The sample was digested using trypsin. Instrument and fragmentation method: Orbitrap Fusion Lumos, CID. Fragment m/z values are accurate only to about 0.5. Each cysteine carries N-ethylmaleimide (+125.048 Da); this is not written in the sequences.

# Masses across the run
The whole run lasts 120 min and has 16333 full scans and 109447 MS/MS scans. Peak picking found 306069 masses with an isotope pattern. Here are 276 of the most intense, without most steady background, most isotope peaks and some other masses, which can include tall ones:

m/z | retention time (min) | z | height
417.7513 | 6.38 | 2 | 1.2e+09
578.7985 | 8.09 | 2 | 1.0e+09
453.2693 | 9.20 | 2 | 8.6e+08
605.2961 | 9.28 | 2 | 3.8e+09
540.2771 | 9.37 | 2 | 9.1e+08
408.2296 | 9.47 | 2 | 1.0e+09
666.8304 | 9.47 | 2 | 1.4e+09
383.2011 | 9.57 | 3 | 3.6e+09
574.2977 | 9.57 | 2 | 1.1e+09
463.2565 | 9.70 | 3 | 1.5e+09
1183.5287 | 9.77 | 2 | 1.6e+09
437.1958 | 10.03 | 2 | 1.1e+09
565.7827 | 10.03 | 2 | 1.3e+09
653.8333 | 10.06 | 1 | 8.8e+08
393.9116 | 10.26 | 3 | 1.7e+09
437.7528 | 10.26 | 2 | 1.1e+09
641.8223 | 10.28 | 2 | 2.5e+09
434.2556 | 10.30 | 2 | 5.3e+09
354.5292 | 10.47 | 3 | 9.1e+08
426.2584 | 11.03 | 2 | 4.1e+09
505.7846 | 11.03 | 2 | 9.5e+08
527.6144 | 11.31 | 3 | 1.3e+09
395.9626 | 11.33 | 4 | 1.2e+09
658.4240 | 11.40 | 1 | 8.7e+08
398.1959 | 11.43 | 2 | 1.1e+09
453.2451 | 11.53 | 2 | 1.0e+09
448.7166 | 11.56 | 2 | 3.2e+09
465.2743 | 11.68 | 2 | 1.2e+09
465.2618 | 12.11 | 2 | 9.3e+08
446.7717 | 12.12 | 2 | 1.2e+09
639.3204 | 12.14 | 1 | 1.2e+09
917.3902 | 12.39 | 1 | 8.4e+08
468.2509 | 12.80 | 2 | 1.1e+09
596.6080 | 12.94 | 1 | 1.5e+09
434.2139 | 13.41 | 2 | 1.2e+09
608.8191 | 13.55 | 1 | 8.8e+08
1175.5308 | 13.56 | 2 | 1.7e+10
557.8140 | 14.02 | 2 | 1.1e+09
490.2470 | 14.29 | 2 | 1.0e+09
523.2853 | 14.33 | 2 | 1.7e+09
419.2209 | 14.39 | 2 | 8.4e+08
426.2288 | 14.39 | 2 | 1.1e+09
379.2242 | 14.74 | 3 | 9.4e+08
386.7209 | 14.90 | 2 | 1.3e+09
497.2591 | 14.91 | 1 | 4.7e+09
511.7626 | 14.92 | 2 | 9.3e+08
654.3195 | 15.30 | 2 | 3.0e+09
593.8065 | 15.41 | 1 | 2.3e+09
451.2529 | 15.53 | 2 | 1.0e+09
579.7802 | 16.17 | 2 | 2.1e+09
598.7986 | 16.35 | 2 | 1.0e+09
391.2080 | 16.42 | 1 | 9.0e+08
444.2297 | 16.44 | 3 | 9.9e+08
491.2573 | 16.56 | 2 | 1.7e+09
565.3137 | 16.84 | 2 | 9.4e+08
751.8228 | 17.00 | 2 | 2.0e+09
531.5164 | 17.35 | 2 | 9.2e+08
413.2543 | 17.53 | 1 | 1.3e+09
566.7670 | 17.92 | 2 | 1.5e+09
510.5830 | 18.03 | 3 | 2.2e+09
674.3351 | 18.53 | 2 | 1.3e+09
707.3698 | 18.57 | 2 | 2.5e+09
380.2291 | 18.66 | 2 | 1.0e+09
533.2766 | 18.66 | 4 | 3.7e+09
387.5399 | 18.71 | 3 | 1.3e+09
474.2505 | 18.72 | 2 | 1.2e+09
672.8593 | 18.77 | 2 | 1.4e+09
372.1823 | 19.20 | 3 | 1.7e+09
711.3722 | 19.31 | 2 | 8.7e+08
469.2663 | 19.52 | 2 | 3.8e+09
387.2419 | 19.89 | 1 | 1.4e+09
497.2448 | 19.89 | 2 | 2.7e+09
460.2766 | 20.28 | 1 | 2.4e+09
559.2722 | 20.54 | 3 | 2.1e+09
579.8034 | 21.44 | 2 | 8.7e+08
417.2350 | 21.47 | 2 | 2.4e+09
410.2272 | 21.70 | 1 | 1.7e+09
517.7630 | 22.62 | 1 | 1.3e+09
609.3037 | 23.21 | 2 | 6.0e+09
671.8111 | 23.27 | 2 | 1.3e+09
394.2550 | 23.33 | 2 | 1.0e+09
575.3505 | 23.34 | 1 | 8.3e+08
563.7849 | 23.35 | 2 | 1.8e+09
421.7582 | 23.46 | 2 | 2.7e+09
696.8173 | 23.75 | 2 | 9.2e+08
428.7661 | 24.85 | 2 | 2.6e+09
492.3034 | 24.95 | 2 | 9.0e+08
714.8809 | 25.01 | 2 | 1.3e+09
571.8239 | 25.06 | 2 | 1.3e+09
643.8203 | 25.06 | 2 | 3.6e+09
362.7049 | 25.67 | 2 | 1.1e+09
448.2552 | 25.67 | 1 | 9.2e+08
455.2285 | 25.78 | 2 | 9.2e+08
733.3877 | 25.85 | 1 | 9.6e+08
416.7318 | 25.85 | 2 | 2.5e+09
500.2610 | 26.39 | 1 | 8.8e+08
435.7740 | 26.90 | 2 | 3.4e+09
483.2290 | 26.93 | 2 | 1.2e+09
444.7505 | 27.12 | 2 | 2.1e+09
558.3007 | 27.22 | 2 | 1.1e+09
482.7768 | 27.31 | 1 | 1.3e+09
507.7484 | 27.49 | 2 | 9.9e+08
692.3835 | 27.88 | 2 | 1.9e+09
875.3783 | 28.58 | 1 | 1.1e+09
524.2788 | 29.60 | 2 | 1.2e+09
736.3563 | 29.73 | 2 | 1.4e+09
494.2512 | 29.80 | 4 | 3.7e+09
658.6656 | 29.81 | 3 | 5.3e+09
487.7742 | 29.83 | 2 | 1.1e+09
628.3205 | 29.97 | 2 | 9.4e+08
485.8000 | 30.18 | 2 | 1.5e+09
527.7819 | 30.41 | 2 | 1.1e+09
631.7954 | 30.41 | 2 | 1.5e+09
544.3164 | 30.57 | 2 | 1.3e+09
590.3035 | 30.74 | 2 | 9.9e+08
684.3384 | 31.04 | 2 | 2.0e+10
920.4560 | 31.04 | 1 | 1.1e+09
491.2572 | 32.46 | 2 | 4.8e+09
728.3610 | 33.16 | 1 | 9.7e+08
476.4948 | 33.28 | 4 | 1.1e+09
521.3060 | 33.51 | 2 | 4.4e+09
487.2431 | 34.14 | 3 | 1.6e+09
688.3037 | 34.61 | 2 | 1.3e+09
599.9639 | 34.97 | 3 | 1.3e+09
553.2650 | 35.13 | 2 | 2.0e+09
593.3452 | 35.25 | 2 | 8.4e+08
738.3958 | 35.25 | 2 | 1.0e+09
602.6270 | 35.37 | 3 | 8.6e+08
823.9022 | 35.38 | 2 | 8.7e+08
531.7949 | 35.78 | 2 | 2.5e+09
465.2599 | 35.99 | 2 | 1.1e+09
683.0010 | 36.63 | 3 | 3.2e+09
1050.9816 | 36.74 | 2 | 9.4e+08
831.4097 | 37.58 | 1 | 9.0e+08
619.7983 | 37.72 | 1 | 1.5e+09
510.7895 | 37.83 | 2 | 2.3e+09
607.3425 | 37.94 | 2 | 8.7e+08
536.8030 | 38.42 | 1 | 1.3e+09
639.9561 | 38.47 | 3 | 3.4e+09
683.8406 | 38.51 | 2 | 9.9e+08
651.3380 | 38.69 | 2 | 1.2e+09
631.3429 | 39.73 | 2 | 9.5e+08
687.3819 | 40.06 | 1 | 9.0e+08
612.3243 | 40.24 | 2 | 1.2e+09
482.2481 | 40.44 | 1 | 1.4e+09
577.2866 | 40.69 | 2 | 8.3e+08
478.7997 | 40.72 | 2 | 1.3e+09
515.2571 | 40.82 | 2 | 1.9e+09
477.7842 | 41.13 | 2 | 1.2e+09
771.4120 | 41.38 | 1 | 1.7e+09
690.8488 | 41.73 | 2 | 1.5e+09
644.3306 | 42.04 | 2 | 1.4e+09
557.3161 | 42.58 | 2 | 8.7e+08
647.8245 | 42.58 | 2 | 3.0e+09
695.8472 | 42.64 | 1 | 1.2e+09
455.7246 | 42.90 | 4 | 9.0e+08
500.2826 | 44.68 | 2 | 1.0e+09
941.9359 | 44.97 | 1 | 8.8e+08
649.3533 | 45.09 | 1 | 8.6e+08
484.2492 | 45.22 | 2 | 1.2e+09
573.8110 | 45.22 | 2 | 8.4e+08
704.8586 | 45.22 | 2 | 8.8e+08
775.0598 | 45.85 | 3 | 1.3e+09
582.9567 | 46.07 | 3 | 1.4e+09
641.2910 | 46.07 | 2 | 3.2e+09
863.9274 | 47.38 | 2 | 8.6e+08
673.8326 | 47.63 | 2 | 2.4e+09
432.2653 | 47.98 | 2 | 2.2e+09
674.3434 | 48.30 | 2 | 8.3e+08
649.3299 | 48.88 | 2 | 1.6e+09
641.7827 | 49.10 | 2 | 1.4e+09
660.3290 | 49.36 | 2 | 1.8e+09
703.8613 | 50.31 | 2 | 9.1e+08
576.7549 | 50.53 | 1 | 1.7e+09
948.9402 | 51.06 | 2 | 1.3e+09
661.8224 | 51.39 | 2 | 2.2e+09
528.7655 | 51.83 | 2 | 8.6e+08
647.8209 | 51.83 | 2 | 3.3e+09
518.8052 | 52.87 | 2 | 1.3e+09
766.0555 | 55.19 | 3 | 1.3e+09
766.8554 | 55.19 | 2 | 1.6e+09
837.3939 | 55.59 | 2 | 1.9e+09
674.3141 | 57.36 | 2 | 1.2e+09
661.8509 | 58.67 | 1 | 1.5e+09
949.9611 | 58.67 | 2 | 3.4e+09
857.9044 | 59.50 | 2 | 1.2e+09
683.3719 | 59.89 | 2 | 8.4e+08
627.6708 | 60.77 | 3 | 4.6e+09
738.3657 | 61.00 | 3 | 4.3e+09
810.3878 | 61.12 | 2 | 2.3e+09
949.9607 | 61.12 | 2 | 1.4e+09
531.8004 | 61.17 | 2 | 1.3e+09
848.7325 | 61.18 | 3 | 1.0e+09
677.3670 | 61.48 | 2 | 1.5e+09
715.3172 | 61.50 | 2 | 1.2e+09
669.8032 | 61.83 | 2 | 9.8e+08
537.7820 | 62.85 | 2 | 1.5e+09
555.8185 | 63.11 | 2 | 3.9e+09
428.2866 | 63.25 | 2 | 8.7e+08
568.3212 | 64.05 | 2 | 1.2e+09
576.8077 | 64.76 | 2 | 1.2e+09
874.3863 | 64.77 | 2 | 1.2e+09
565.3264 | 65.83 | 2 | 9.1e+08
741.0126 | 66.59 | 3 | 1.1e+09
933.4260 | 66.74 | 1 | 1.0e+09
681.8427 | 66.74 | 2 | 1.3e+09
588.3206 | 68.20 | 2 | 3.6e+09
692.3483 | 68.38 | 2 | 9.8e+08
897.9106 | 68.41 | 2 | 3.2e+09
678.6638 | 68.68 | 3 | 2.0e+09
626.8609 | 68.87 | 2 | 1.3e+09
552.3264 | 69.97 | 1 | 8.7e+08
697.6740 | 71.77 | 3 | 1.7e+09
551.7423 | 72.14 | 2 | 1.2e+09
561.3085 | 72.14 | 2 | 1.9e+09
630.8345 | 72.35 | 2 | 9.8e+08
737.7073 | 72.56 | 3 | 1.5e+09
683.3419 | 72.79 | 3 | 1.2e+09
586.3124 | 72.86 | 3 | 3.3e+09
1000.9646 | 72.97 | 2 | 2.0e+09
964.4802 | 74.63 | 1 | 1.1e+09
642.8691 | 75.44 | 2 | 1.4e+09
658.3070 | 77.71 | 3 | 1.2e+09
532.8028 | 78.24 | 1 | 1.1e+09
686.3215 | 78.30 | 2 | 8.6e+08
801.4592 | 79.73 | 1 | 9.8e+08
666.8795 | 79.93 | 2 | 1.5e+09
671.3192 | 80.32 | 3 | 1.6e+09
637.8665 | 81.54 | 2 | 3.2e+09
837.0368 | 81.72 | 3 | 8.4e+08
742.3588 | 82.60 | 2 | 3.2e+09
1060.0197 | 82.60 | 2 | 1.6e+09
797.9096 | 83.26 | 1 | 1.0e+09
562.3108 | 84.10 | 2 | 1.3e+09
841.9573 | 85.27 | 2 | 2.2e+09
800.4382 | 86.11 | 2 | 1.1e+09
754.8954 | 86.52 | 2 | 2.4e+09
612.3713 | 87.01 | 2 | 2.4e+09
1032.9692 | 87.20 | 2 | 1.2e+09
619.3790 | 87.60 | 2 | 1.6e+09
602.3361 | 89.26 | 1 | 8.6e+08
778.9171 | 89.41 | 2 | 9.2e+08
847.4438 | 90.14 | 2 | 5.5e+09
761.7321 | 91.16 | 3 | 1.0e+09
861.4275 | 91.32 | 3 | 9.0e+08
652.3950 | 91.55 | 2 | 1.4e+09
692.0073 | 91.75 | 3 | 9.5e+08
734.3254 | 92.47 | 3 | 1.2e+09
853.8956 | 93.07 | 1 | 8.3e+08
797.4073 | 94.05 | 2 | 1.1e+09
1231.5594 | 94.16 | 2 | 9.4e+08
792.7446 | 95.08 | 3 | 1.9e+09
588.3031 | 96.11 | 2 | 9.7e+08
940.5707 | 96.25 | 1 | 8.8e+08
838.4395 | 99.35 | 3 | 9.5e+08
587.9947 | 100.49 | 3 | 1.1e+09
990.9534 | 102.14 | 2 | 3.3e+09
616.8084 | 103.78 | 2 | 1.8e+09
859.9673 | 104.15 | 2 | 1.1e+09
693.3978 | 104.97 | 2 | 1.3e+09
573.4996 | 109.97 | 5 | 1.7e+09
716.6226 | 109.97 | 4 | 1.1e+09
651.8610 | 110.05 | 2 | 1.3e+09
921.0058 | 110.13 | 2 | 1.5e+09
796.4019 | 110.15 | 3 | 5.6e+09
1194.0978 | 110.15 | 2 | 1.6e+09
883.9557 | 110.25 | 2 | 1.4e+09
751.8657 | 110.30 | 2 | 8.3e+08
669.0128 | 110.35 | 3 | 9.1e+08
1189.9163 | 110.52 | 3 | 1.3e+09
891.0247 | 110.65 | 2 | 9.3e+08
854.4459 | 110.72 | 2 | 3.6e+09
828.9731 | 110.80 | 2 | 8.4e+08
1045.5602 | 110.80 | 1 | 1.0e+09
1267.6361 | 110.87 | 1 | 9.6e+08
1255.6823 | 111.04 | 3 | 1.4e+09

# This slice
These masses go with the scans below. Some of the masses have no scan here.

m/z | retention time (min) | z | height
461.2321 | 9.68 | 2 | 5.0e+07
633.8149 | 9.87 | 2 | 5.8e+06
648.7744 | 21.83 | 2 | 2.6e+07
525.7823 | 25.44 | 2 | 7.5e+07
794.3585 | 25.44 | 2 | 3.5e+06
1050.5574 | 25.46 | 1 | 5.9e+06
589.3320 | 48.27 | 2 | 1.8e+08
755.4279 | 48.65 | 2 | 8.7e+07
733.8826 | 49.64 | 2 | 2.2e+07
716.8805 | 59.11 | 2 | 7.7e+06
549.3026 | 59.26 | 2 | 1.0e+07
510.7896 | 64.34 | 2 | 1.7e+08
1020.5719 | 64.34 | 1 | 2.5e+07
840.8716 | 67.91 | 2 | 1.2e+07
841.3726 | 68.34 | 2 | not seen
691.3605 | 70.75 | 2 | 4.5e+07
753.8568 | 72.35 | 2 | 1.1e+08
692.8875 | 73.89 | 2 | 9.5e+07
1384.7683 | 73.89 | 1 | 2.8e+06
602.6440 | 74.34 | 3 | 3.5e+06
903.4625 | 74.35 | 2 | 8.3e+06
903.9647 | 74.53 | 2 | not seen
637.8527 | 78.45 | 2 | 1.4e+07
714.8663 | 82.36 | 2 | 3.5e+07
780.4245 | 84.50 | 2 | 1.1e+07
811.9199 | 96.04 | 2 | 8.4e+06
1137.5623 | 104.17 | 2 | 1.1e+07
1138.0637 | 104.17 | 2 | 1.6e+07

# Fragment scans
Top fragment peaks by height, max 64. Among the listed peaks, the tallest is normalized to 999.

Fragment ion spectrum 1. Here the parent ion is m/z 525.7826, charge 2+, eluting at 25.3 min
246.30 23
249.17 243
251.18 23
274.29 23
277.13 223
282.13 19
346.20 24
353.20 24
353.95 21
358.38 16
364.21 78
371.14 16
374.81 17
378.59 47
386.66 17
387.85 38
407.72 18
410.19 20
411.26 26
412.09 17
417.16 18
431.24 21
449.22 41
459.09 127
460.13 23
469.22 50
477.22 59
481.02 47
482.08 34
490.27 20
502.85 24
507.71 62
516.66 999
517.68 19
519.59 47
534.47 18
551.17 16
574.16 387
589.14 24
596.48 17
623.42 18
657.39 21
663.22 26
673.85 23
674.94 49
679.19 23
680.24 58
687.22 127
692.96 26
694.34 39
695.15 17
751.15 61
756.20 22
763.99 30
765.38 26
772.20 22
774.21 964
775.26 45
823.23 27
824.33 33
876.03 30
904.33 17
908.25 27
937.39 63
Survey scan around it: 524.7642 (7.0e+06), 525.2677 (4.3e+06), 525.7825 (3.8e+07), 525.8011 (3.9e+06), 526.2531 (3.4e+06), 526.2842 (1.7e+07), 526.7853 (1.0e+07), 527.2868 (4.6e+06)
Assignment: IYSLGENVR - confident
Ions assigned:
y2: 274.29
y5: 574.16
y6: 687.22
y7: 774.21
y8: 937.39
b2: 277.13
b3: 364.21
b4: 477.22
b6: 663.22
b3-H2O: 346.20
b4-H2O: 459.09
a2: 249.17
p-H2O(2+): 516.66
b4-H2O 13C: 460.13
y7 13C: 775.26

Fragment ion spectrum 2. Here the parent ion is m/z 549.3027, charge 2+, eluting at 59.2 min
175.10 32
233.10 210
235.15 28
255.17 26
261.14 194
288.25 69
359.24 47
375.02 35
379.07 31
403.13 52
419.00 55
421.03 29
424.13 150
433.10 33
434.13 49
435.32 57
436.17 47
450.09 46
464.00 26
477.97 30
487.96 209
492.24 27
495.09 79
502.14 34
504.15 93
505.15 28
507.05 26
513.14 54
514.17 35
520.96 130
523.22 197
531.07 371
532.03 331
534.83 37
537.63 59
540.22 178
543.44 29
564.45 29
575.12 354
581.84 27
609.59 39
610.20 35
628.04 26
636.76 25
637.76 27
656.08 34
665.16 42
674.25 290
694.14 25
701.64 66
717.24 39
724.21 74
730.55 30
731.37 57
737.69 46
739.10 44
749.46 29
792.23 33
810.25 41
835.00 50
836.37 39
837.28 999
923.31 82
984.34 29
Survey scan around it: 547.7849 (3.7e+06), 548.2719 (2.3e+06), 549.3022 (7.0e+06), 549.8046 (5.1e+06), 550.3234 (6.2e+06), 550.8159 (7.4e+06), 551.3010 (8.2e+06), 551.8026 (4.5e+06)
Assignment: LFYVSEAIR - confident
Ions assigned:
y1: 175.10
y3: 359.24
y4: 487.96
y5: 575.12
y6: 674.25
y7: 837.28
y8: 984.34
b2: 261.14
b3: 424.13
b4: 523.22
b5: 610.20
b6: 739.10
b7: 810.25
b8: 923.31
b7-H2O: 792.23
a2: 233.10
p-H2O(2+): 540.22

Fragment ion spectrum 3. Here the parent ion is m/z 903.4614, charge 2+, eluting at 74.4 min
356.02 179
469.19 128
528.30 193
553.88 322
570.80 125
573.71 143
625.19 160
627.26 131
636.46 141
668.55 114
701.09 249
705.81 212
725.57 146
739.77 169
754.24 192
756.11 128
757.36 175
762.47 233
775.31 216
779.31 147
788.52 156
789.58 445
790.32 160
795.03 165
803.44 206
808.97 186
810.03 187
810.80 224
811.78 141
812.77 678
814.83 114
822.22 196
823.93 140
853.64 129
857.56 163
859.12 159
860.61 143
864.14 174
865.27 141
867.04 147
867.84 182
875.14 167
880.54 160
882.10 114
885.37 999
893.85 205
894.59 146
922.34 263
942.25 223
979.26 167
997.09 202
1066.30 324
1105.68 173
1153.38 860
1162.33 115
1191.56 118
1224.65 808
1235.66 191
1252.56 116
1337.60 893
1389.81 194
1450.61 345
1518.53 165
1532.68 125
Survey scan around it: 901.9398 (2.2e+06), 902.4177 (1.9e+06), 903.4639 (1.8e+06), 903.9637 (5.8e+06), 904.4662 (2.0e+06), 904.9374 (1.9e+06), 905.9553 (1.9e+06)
Assignment: NAAVIIASSDYFHEIR - confident
Ions assigned:
y4: 553.88
y5: 701.09
y6: 864.14
y7: 979.26
y8: 1066.30
y9: 1153.38
y10: 1224.65
y11: 1337.60
y12: 1450.61
y13(2+): 775.31
y14(2+): 810.80
b4: 356.02
b5: 469.19
b10: 942.25
b12: 1252.56
b14: 1518.53
y13-NH3: 1532.68
a7: 625.19
p-H2O(2+): 894.59

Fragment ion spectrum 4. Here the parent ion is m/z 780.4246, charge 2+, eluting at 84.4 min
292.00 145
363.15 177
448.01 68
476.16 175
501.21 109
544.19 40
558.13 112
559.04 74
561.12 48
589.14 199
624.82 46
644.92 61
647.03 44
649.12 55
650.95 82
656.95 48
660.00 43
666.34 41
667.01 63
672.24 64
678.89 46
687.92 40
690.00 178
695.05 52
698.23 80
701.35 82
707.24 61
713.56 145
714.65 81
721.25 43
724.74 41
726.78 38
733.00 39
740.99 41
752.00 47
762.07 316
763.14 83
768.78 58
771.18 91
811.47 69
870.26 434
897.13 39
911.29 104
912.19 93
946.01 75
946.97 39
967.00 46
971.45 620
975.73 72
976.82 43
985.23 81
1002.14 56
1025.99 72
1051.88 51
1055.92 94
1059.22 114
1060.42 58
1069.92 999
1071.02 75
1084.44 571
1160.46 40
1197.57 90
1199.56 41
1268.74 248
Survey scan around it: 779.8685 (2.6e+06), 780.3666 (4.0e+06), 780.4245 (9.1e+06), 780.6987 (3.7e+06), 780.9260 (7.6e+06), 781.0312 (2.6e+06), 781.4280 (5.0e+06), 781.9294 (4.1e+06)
Assignment: YQAIITPIDIAGER - confident
Ions assigned:
y8: 870.26
y9: 971.45
y10: 1084.44
y11: 1197.57
y12: 1268.74
b2: 292.00
b3: 363.15
b4: 476.16
b5: 589.14
b11: 1199.56
b6-H2O: 672.24
a4: 448.01
a5: 561.12
y13-H2O(2+) or b6: 690.00
p-H2O(2+): 771.18

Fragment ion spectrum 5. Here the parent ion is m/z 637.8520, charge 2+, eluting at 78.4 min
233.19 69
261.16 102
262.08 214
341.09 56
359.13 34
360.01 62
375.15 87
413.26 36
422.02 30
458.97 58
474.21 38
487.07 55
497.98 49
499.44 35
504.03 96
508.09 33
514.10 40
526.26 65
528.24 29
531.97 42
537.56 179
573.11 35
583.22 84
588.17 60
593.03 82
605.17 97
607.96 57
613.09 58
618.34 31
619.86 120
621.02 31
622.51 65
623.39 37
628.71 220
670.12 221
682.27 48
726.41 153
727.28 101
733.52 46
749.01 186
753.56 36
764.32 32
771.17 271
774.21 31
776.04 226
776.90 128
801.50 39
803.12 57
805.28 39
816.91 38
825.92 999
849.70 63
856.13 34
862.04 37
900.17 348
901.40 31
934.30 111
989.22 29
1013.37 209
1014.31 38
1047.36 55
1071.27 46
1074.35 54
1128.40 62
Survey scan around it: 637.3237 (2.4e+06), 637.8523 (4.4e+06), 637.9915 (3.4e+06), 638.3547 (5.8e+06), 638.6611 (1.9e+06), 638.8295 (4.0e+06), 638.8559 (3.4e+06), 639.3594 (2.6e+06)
Assignment: FNIETPDVVIK - confident
Ions assigned:
y3: 359.13
y5: 573.11
y6: 670.12
y7: 771.17
y8: 900.17
y9: 1013.37
b2: 262.08
b3: 375.15
b4: 504.03
b5: 605.17
b10: 1128.40
y3-H2O: 341.09
b4-NH3: 487.07
b5-NH3: 588.17
p-H2O(2+): 628.71
y9 13C: 1014.31

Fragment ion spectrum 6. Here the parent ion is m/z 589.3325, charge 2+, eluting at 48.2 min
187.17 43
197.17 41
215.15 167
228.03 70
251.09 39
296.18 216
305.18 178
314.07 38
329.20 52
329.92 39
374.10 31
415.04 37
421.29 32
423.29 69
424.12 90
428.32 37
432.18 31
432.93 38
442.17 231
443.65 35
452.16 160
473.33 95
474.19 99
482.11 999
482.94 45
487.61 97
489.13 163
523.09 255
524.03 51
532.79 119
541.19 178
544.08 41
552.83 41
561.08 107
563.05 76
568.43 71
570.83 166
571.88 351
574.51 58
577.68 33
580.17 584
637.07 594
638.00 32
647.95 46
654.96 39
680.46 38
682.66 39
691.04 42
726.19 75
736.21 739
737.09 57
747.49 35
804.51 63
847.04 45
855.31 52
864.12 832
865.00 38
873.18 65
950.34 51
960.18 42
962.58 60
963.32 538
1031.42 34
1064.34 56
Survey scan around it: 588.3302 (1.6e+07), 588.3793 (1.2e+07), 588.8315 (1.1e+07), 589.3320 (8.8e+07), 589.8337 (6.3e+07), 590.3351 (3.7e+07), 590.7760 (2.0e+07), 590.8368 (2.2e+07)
Assignment: LTVQVNAFSAK - confident
Ions assigned:
y3: 305.18
y4: 452.16
y5: 523.09
y6: 637.07
y7: 736.21
y8: 864.12
y9: 963.32
y9(2+): 482.11
y10: 1064.34
y10(2+): 532.79
b2: 215.15
b3: 314.07
b4: 442.17
b5: 541.19
b7: 726.19
b8: 873.18
b10: 1031.42
y9-H2O(2+): 473.33
b3-H2O: 296.18
b4-H2O: 424.12
b8-H2O: 855.31
p-H2O(2+): 580.17
y6 13C: 638.00
y7 13C: 737.09
y8 13C: 865.00

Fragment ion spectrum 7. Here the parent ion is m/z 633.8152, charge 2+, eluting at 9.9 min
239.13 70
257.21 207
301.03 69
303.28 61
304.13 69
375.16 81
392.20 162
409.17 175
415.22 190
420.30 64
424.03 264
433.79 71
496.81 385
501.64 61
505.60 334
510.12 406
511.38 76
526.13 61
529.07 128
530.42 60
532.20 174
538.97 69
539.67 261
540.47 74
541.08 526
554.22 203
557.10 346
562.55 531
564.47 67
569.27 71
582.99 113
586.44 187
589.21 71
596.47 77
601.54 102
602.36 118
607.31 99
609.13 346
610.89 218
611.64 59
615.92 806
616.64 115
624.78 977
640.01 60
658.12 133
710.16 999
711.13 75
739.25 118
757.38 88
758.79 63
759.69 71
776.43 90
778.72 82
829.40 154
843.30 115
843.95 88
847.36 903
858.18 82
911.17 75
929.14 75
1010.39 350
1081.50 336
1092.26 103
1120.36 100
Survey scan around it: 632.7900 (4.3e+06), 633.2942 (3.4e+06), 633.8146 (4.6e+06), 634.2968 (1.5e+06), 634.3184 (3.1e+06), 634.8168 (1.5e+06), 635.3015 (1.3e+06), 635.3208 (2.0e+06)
Assignment: GQAYHTVTAYR - confident
Ions assigned:
y3: 409.17
y4: 510.12
y5: 609.13
y6: 710.16
y7: 847.36
y7(2+): 424.03
y8: 1010.39
y8(2+): 505.60
y9: 1081.50
y9(2+): 541.08
b3: 257.21
b5: 557.10
b6: 658.12
b7: 757.38
b8: 858.18
b9: 929.14
b10: 1092.26
y7-H2O: 829.40
y7-H2O(2+): 415.22
b3-H2O: 239.13
b5-H2O: 538.97
b7-H2O: 739.25
a4 or y3-NH3: 392.20
p-H2O(2+): 624.78
y6 13C: 711.13

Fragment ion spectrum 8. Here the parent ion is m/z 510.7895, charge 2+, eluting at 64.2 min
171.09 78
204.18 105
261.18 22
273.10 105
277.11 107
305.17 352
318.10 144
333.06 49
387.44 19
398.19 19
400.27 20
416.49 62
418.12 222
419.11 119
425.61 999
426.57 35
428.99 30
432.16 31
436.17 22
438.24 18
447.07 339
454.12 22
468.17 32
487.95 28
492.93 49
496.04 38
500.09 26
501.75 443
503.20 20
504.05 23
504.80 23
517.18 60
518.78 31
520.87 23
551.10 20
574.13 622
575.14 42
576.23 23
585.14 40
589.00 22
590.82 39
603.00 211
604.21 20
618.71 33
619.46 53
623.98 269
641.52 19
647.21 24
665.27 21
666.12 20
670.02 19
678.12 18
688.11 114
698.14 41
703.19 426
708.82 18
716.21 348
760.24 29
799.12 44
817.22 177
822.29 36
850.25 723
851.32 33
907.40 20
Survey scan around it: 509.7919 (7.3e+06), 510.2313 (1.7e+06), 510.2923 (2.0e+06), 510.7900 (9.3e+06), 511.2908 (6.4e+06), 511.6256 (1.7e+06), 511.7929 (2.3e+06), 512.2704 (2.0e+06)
Assignment: GLFEGVLTGK - confident
Ions assigned:
y2: 204.18
y3: 305.17
y4: 418.12
y5: 517.18
y6: 574.13
y7: 703.19
y8: 850.25
y8(2+): 425.61
b2: 171.09
b3: 318.10
b4: 447.07
b5: 504.05
b6: 603.00
b7: 716.21
b8: 817.22
y5-NH3: 500.09
b4-H2O: 428.99
b6-H2O: 585.14
b7-H2O: 698.14
p-H2O(2+): 501.75
y8 13C: 851.32

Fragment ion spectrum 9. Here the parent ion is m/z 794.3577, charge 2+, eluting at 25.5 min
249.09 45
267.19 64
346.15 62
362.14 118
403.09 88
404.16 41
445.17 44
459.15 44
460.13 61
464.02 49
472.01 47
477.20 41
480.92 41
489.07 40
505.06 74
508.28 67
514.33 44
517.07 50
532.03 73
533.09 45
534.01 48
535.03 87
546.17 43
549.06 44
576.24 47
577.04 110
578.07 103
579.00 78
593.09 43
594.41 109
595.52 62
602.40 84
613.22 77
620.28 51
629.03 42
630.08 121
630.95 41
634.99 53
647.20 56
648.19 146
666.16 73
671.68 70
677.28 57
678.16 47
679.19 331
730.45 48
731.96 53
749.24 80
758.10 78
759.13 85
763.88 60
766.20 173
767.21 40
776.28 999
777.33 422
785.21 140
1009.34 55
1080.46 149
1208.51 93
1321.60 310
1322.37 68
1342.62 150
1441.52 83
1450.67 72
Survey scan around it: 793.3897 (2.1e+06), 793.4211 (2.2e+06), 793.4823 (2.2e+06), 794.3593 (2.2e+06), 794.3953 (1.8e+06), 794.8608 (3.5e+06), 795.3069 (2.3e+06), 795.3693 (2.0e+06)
Assignment: HELQANCYEEVK - confident
Ions assigned:
y7: 1009.34
y8: 1080.46
y9: 1208.51
y10: 1321.60
y11: 1450.67
b2: 267.19
b4: 508.28
b10: 1342.62
b11: 1441.52
b2-H2O: 249.09
b3-H2O: 362.14
p-H2O(2+): 785.21

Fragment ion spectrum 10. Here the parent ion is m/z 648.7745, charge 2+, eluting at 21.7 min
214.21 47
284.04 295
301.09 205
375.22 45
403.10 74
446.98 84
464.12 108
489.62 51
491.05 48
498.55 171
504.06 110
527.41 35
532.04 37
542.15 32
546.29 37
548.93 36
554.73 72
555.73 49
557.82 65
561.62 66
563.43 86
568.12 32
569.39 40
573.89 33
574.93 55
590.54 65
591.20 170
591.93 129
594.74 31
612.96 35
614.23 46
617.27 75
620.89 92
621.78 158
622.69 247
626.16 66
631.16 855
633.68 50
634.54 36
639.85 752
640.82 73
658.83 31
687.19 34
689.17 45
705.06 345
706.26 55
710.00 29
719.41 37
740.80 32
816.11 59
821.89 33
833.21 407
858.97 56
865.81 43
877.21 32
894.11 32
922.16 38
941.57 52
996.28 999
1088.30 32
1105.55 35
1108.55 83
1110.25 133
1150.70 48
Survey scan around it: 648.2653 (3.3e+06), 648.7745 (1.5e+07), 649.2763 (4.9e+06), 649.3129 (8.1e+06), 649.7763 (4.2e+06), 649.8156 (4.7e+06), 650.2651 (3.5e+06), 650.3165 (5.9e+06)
Assignment: WNYQNSTCR - confident
Ions assigned:
y2: 403.10
y3: 504.06
y4: 591.20
y5: 705.06
y6: 833.21
y7: 996.28
y7(2+): 498.55
y8: 1110.25
b2: 301.09
b3: 464.12
b4: 591.93
b7: 894.11
y5-H2O: 687.19
y6-NH3: 816.11
b2-NH3: 284.04
b3-NH3: 446.98
b5-NH3: 689.17
b7-NH3: 877.21
p-H2O(2+): 639.85

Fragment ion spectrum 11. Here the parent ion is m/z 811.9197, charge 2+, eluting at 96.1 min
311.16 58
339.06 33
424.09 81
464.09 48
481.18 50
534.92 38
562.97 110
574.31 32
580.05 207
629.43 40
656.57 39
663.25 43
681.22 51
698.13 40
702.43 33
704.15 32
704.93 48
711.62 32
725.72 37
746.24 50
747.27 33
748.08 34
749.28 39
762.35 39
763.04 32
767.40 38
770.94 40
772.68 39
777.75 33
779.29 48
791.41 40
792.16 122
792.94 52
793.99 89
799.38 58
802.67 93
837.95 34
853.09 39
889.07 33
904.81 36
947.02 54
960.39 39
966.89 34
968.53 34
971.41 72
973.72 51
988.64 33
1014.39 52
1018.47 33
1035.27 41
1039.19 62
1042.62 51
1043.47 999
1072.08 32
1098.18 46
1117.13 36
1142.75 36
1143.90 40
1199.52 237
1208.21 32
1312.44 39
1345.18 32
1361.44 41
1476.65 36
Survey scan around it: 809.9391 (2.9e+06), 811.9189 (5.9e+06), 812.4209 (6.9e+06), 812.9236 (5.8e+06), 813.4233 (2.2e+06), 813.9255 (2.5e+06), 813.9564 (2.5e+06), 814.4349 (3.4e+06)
Assignment: no reliable match

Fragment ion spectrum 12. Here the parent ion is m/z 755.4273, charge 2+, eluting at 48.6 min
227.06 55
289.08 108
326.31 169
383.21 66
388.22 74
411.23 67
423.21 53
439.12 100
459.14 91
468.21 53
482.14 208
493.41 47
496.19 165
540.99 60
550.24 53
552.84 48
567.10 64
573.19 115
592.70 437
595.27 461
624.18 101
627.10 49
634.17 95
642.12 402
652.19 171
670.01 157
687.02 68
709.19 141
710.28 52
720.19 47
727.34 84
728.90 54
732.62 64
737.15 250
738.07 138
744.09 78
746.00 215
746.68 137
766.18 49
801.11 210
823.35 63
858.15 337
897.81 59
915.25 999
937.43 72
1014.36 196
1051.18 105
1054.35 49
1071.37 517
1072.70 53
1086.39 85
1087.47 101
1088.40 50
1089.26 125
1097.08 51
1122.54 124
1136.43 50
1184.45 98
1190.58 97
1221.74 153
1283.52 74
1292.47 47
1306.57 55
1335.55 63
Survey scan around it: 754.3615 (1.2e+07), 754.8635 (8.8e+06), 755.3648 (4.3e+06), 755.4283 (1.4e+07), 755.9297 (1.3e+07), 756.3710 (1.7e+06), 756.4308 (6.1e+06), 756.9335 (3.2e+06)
Assignment: IIVIGVGGGGNNAVNR - confident
Ions assigned:
y2: 289.08
y3: 388.22
y4: 459.14
y5: 573.19
y6: 687.02
y7: 744.09
y8: 801.11
y9: 858.15
y10: 915.25
y11: 1014.36
y12: 1071.37
y13: 1184.45
y13(2+): 592.70
y14: 1283.52
y14(2+): 642.12
b2: 227.06
b3: 326.31
b4: 439.12
b5: 496.19
b6: 595.27
b7: 652.19
b8: 709.19
b9: 766.18
b10: 823.35
b11: 937.43
b13: 1122.54
b14: 1221.74
b15: 1335.55
y7-NH3: 727.34
y12-NH3: 1054.35
b7-H2O: 634.17
a4: 411.23
a5: 468.21
a7: 624.18
b8 13C: 710.28

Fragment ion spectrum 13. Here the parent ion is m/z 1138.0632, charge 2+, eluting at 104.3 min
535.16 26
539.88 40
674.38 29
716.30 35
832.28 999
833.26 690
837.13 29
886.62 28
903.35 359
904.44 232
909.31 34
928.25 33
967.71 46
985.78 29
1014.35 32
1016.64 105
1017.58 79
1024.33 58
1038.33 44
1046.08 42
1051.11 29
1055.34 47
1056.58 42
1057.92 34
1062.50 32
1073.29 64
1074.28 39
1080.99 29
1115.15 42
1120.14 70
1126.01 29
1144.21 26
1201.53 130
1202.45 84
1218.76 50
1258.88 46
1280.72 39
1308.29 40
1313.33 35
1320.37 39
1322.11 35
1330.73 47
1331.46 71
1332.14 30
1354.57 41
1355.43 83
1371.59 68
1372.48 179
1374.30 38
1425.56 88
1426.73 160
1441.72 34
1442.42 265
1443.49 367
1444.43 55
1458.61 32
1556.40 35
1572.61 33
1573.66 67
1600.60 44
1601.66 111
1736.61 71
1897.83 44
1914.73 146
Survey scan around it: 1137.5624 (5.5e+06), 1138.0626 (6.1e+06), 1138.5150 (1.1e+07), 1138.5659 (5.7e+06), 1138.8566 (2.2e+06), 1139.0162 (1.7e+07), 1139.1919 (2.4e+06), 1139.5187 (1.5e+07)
Assignment: YFEVYN(+0.98)QEGQLAPNFISVR - likely; YFEVYNQEGQLAPNFISVR at M+1 - unlikely; YFEVYNQ(+0.98)EGQLAPNFISVR - unlikely
Ions assigned (top candidate):
y7: 832.28
y8: 903.35
y9: 1016.64
y11: 1201.53
y13: 1458.61
y14: 1573.66
b8: 1074.28
b11: 1372.48
b12: 1443.49
b16: 1914.73
b7-NH3: 928.25
b11-H2O: 1354.57
b11-NH3: 1355.43
b12-H2O: 1425.56
b16-NH3: 1897.83
y7 13C: 833.26
y8 13C: 904.44
y9 13C: 1017.58
y11 13C: 1202.45
b12 13C: 1444.43

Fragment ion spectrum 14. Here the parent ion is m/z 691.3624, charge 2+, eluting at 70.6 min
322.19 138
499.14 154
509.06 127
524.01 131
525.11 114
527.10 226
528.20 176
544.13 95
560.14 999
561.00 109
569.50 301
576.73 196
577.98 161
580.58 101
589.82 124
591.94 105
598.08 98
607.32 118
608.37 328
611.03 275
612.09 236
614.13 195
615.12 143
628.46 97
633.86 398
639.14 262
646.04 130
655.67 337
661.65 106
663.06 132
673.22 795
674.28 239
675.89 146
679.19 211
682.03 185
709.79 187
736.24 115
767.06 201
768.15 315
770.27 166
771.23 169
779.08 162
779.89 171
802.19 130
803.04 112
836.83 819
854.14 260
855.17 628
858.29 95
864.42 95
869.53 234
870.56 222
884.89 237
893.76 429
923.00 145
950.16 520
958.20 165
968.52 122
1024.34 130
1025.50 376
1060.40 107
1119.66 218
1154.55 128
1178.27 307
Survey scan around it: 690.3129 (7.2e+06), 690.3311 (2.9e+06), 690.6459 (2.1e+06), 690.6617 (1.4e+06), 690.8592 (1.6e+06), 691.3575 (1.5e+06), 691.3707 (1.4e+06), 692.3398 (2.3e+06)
Assignment: not identified

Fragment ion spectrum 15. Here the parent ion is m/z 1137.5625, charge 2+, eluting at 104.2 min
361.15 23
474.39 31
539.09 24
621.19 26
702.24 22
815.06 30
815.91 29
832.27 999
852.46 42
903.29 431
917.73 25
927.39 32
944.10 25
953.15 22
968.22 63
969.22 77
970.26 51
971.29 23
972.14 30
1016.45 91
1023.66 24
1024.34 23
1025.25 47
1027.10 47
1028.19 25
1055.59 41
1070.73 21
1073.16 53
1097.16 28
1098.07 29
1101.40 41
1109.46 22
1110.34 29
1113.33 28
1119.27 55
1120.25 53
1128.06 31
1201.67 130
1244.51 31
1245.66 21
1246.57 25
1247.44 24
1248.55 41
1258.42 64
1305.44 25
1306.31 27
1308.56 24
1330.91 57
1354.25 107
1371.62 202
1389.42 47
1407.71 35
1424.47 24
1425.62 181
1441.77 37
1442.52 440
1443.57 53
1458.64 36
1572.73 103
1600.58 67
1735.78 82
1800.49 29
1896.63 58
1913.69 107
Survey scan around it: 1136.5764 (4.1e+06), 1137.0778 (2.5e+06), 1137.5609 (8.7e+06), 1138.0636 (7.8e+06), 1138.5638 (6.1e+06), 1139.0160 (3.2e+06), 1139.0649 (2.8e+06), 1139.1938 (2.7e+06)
Assignment: YFEVYNQEGQLAPNFISVR - confident
Ions assigned:
y3: 361.15
y5: 621.19
y7: 832.27
y8: 903.29
y9: 1016.45
y11: 1201.67
y13: 1458.64
y14: 1572.73
y15: 1735.78
b4: 539.09
b5: 702.24
b7: 944.10
b8: 1073.16
b10: 1258.42
b11: 1371.62
b12: 1442.52
b16: 1913.69
y13-NH3: 1441.77
b7-NH3: 927.39
b9-NH3: 1113.33
b11-NH3: 1354.25
b12-H2O: 1424.47
b12-NH3: 1425.62
b16-NH3: 1896.63
b12 13C: 1443.57

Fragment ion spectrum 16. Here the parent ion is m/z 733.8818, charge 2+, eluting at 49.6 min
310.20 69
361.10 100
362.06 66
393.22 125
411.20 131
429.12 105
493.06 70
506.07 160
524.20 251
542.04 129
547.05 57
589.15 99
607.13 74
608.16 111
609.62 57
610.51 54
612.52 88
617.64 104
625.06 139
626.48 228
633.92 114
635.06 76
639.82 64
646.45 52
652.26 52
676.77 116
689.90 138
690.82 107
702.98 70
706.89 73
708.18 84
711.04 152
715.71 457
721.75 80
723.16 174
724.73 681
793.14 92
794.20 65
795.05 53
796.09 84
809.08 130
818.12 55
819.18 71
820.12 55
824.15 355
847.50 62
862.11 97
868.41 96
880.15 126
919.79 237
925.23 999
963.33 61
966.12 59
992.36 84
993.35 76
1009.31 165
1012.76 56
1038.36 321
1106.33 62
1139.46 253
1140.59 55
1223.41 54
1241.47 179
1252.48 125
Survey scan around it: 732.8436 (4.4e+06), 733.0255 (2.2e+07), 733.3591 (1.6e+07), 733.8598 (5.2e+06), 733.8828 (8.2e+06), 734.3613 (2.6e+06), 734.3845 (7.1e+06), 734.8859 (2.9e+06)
Assignment: LTLTLTTDDTSASK - confident
Ions assigned:
y5: 493.06
y6: 608.16
y7: 723.16
y8: 824.15
y9: 925.23
y10: 1038.36
y11: 1139.46
y12: 1252.48
b4: 429.12
b3-H2O: 310.20
b4-H2O: 411.20
b5-H2O: 524.20
p-H2O(2+): 724.73
y11 13C: 1140.59

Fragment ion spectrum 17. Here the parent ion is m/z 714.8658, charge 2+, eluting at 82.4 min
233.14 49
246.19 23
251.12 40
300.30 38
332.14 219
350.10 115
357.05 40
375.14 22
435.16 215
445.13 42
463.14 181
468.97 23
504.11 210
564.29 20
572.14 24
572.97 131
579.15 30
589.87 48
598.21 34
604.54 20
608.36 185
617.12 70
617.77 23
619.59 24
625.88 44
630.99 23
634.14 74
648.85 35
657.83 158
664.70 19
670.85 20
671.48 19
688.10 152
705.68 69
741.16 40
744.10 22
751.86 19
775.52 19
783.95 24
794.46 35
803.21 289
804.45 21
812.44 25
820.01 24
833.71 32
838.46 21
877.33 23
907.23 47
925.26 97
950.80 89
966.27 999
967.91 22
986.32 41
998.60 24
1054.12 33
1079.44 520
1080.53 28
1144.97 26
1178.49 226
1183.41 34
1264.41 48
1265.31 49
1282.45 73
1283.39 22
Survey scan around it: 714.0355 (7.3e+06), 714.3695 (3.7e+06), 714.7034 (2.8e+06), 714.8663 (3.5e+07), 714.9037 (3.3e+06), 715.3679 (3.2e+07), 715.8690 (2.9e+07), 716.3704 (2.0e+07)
Assignment: YSVIYDAIEEVK - confident
Ions assigned:
y3: 375.14
y4: 504.11
y5: 617.12
y6: 688.10
y7: 803.21
y8: 966.27
y9: 1079.44
y10: 1178.49
b3: 350.10
b4: 463.14
b6: 741.16
b8: 925.26
b10: 1183.41
b11: 1282.45
y3-H2O: 357.05
b4-H2O: 445.13
b8-H2O: 907.23
b11-H2O: 1264.41
a4: 435.16
a5: 598.21
p-H2O(2+): 705.68
y9 13C: 1080.53
b11 13C: 1283.39

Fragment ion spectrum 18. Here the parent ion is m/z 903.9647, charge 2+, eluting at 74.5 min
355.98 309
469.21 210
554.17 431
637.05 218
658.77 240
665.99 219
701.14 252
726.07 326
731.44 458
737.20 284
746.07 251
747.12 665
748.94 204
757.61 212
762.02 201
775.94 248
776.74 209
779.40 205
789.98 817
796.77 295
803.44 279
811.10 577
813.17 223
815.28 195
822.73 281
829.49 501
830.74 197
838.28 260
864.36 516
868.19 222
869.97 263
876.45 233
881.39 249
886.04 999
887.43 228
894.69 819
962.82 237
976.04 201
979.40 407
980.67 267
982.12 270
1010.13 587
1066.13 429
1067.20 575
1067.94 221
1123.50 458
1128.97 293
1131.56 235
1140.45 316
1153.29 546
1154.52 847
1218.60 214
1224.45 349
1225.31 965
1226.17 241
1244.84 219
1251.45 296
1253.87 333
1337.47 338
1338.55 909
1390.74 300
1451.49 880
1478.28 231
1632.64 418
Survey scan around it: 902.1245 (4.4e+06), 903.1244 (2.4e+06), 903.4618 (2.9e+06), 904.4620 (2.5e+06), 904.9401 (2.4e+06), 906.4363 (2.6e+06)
Assignment: NAAVIIASSDYFHEIR at M+1 - confident
Ions assigned:
y4: 554.17
y5: 701.14
y6: 864.36
y7: 979.40
y8: 1066.13
y9: 1153.29
y10: 1224.45
y11: 1337.47
y12(2+): 726.07
y14(2+): 811.10
b4: 355.98
b5: 469.21
p-H2O(2+): 894.69

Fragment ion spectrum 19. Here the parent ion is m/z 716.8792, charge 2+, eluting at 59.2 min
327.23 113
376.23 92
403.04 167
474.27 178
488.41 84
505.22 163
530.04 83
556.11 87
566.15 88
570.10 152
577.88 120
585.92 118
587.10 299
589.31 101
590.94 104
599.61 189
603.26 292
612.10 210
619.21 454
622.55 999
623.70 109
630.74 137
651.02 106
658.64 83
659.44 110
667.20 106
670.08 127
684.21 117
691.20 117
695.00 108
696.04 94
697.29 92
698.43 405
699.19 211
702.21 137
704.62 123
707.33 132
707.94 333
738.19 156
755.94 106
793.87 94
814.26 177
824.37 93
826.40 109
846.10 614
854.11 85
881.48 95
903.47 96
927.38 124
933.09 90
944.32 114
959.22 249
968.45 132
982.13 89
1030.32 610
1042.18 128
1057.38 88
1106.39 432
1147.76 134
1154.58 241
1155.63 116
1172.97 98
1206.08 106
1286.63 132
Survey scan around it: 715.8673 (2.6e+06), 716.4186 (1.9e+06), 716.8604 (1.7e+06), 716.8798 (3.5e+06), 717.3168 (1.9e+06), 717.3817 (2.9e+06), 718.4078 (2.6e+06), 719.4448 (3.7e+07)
Assignment: LNVFIQVNESNR - confident
Ions assigned:
y4: 505.22
y5: 619.21
y7: 846.10
y8: 959.22
y9: 1106.39
y10(2+): 603.26
b4: 474.27
b5: 587.10
b7: 814.26
b9: 1057.38
b5-NH3: 570.10
b6-H2O: 697.29
p-H2O(2+): 707.94

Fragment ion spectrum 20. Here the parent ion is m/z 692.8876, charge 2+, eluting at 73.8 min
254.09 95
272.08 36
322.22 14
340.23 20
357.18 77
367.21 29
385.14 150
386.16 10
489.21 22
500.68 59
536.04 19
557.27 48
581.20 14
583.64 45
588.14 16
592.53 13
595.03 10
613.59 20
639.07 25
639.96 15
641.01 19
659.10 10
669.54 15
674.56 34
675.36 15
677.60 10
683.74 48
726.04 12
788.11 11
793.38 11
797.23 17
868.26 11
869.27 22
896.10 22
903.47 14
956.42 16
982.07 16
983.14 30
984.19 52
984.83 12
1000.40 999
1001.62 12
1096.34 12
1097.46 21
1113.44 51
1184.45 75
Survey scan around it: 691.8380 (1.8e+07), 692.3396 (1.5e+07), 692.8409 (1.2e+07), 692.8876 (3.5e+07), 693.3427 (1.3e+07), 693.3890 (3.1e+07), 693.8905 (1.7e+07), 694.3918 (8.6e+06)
Assignment: GTLLPDEAVSLAAK - confident
Ions assigned:
y5: 489.21
y10: 1000.40
y10(2+): 500.68
y11: 1113.44
y11(2+): 557.27
y12(2+): 613.59
b4: 385.14
b8: 797.23
b3-H2O: 254.09
b4-H2O: 367.21
a4: 357.18
p-H2O(2+): 683.74
b4 13C: 386.16

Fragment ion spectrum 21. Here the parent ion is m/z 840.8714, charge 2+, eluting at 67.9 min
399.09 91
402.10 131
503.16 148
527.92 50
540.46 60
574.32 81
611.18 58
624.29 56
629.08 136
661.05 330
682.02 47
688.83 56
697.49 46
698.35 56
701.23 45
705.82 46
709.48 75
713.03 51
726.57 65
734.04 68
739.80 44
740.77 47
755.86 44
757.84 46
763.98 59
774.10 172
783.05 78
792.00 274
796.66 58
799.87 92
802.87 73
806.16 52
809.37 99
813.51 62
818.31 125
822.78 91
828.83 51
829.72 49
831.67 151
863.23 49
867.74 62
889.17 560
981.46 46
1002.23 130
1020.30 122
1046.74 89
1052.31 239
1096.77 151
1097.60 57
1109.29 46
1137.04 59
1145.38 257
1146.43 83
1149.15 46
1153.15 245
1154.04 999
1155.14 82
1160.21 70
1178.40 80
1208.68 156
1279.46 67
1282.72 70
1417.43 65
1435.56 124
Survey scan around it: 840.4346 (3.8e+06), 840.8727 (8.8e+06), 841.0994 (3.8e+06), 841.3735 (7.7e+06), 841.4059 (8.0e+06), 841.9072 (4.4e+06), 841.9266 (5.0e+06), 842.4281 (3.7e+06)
Assignment: GCLETYCSATGVAR - confident
Ions assigned:
y4: 402.10
y5: 503.16
y6: 574.32
y7: 661.05
y8: 889.17
y9: 1052.31
y10: 1153.15
y12(2+): 698.35
b3: 399.09
b4: 527.92
b5: 629.08
b6: 792.00
b7: 1020.30
b9: 1178.40
b10: 1279.46
b12: 1435.56
b5-H2O: 611.18
b6-H2O: 774.10
b7-H2O: 1002.23
b9-H2O: 1160.21
b12-H2O: 1417.43
p-H2O(2+): 831.67

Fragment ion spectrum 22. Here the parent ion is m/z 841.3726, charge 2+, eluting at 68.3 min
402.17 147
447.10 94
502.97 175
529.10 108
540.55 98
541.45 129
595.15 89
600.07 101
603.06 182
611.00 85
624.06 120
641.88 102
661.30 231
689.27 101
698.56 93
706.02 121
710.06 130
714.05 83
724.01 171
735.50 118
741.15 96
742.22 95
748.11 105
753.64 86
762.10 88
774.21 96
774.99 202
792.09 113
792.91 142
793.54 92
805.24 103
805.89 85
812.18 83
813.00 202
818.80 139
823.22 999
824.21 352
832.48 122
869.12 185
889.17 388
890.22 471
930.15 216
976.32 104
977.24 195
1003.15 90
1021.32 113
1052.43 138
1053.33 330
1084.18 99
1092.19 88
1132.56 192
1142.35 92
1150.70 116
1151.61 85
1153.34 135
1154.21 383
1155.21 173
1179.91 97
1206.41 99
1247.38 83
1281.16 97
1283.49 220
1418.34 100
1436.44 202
Assignment: GCLETYCSATGVAR at M+1 - probable
Ions assigned:
y4: 402.17
y7: 661.30
y8: 889.17
y9: 1052.43
y10: 1153.34
y11(2+): 641.88
b6: 792.09
b5-H2O: 611.00
b6-H2O: 774.21

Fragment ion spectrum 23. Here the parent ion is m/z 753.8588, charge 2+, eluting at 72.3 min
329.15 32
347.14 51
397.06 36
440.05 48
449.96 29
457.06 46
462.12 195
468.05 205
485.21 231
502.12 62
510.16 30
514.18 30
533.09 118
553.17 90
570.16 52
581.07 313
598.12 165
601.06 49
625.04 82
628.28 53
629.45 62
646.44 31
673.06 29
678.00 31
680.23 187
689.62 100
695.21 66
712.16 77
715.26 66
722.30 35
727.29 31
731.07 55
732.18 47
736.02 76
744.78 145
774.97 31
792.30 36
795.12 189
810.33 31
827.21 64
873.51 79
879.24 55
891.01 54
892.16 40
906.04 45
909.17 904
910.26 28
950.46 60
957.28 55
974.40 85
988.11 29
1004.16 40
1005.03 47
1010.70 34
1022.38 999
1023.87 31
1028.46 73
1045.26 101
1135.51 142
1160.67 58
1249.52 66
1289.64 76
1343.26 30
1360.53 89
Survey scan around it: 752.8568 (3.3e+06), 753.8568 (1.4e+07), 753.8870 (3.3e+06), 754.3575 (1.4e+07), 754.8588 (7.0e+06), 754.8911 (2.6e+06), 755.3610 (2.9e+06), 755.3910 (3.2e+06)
Assignment: GAENLINDFADEAK - confident
Ions assigned:
y3: 347.14
y4: 462.12
y5: 533.09
y6: 680.23
y7: 795.12
y8: 909.17
y9: 1022.38
y10: 1135.51
y11: 1249.52
y11(2+): 625.04
y12(2+): 689.62
b5: 485.21
b6: 598.12
b7: 712.16
b8: 827.21
b9: 974.40
b10: 1045.26
b12: 1289.64
b13: 1360.53
y3-H2O: 329.15
b5-NH3: 468.05
b6-NH3: 581.07
b7-NH3: 695.21
b8-NH3: 810.33
b9-NH3: 957.28
b10-NH3: 1028.46
a5: 457.06
a6: 570.16
p-H2O(2+): 744.78
y8 13C: 910.26

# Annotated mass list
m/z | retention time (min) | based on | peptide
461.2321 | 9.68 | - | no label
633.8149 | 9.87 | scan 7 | GQAYHTVTAYR
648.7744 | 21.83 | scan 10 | WNYQNSTCR
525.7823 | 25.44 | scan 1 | IYSLGENVR
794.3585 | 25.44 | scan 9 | HELQANCYEEVK
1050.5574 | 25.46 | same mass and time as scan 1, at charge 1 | IYSLGENVR
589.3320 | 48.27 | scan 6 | LTVQVNAFSAK
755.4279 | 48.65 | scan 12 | IIVIGVGGGGNNAVNR
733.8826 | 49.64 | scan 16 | LTLTLTTDDTSASK
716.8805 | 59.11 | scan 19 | LNVFIQVNESNR
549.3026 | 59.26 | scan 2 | LFYVSEAIR
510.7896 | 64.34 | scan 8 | GLFEGVLTGK
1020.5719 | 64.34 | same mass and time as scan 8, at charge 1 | GLFEGVLTGK
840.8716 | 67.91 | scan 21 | GCLETYCSATGVAR
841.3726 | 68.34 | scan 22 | GCLETYCSATGVAR at M+1
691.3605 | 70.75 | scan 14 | no label
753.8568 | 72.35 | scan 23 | GAENLINDFADEAK
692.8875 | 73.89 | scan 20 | GTLLPDEAVSLAAK
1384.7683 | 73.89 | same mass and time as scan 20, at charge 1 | GTLLPDEAVSLAAK
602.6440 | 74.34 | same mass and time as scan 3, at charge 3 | NAAVIIASSDYFHEIR
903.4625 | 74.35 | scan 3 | NAAVIIASSDYFHEIR
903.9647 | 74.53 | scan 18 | NAAVIIASSDYFHEIR at M+1
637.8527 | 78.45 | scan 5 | FNIETPDVVIK
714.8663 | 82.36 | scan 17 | YSVIYDAIEEVK
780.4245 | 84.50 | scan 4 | YQAIITPIDIAGER
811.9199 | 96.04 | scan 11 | no label
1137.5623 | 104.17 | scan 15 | YFEVYNQEGQLAPNFISVR
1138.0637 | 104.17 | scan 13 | YFEVYN(+0.98)QEGQLAPNFISVR (uncertain)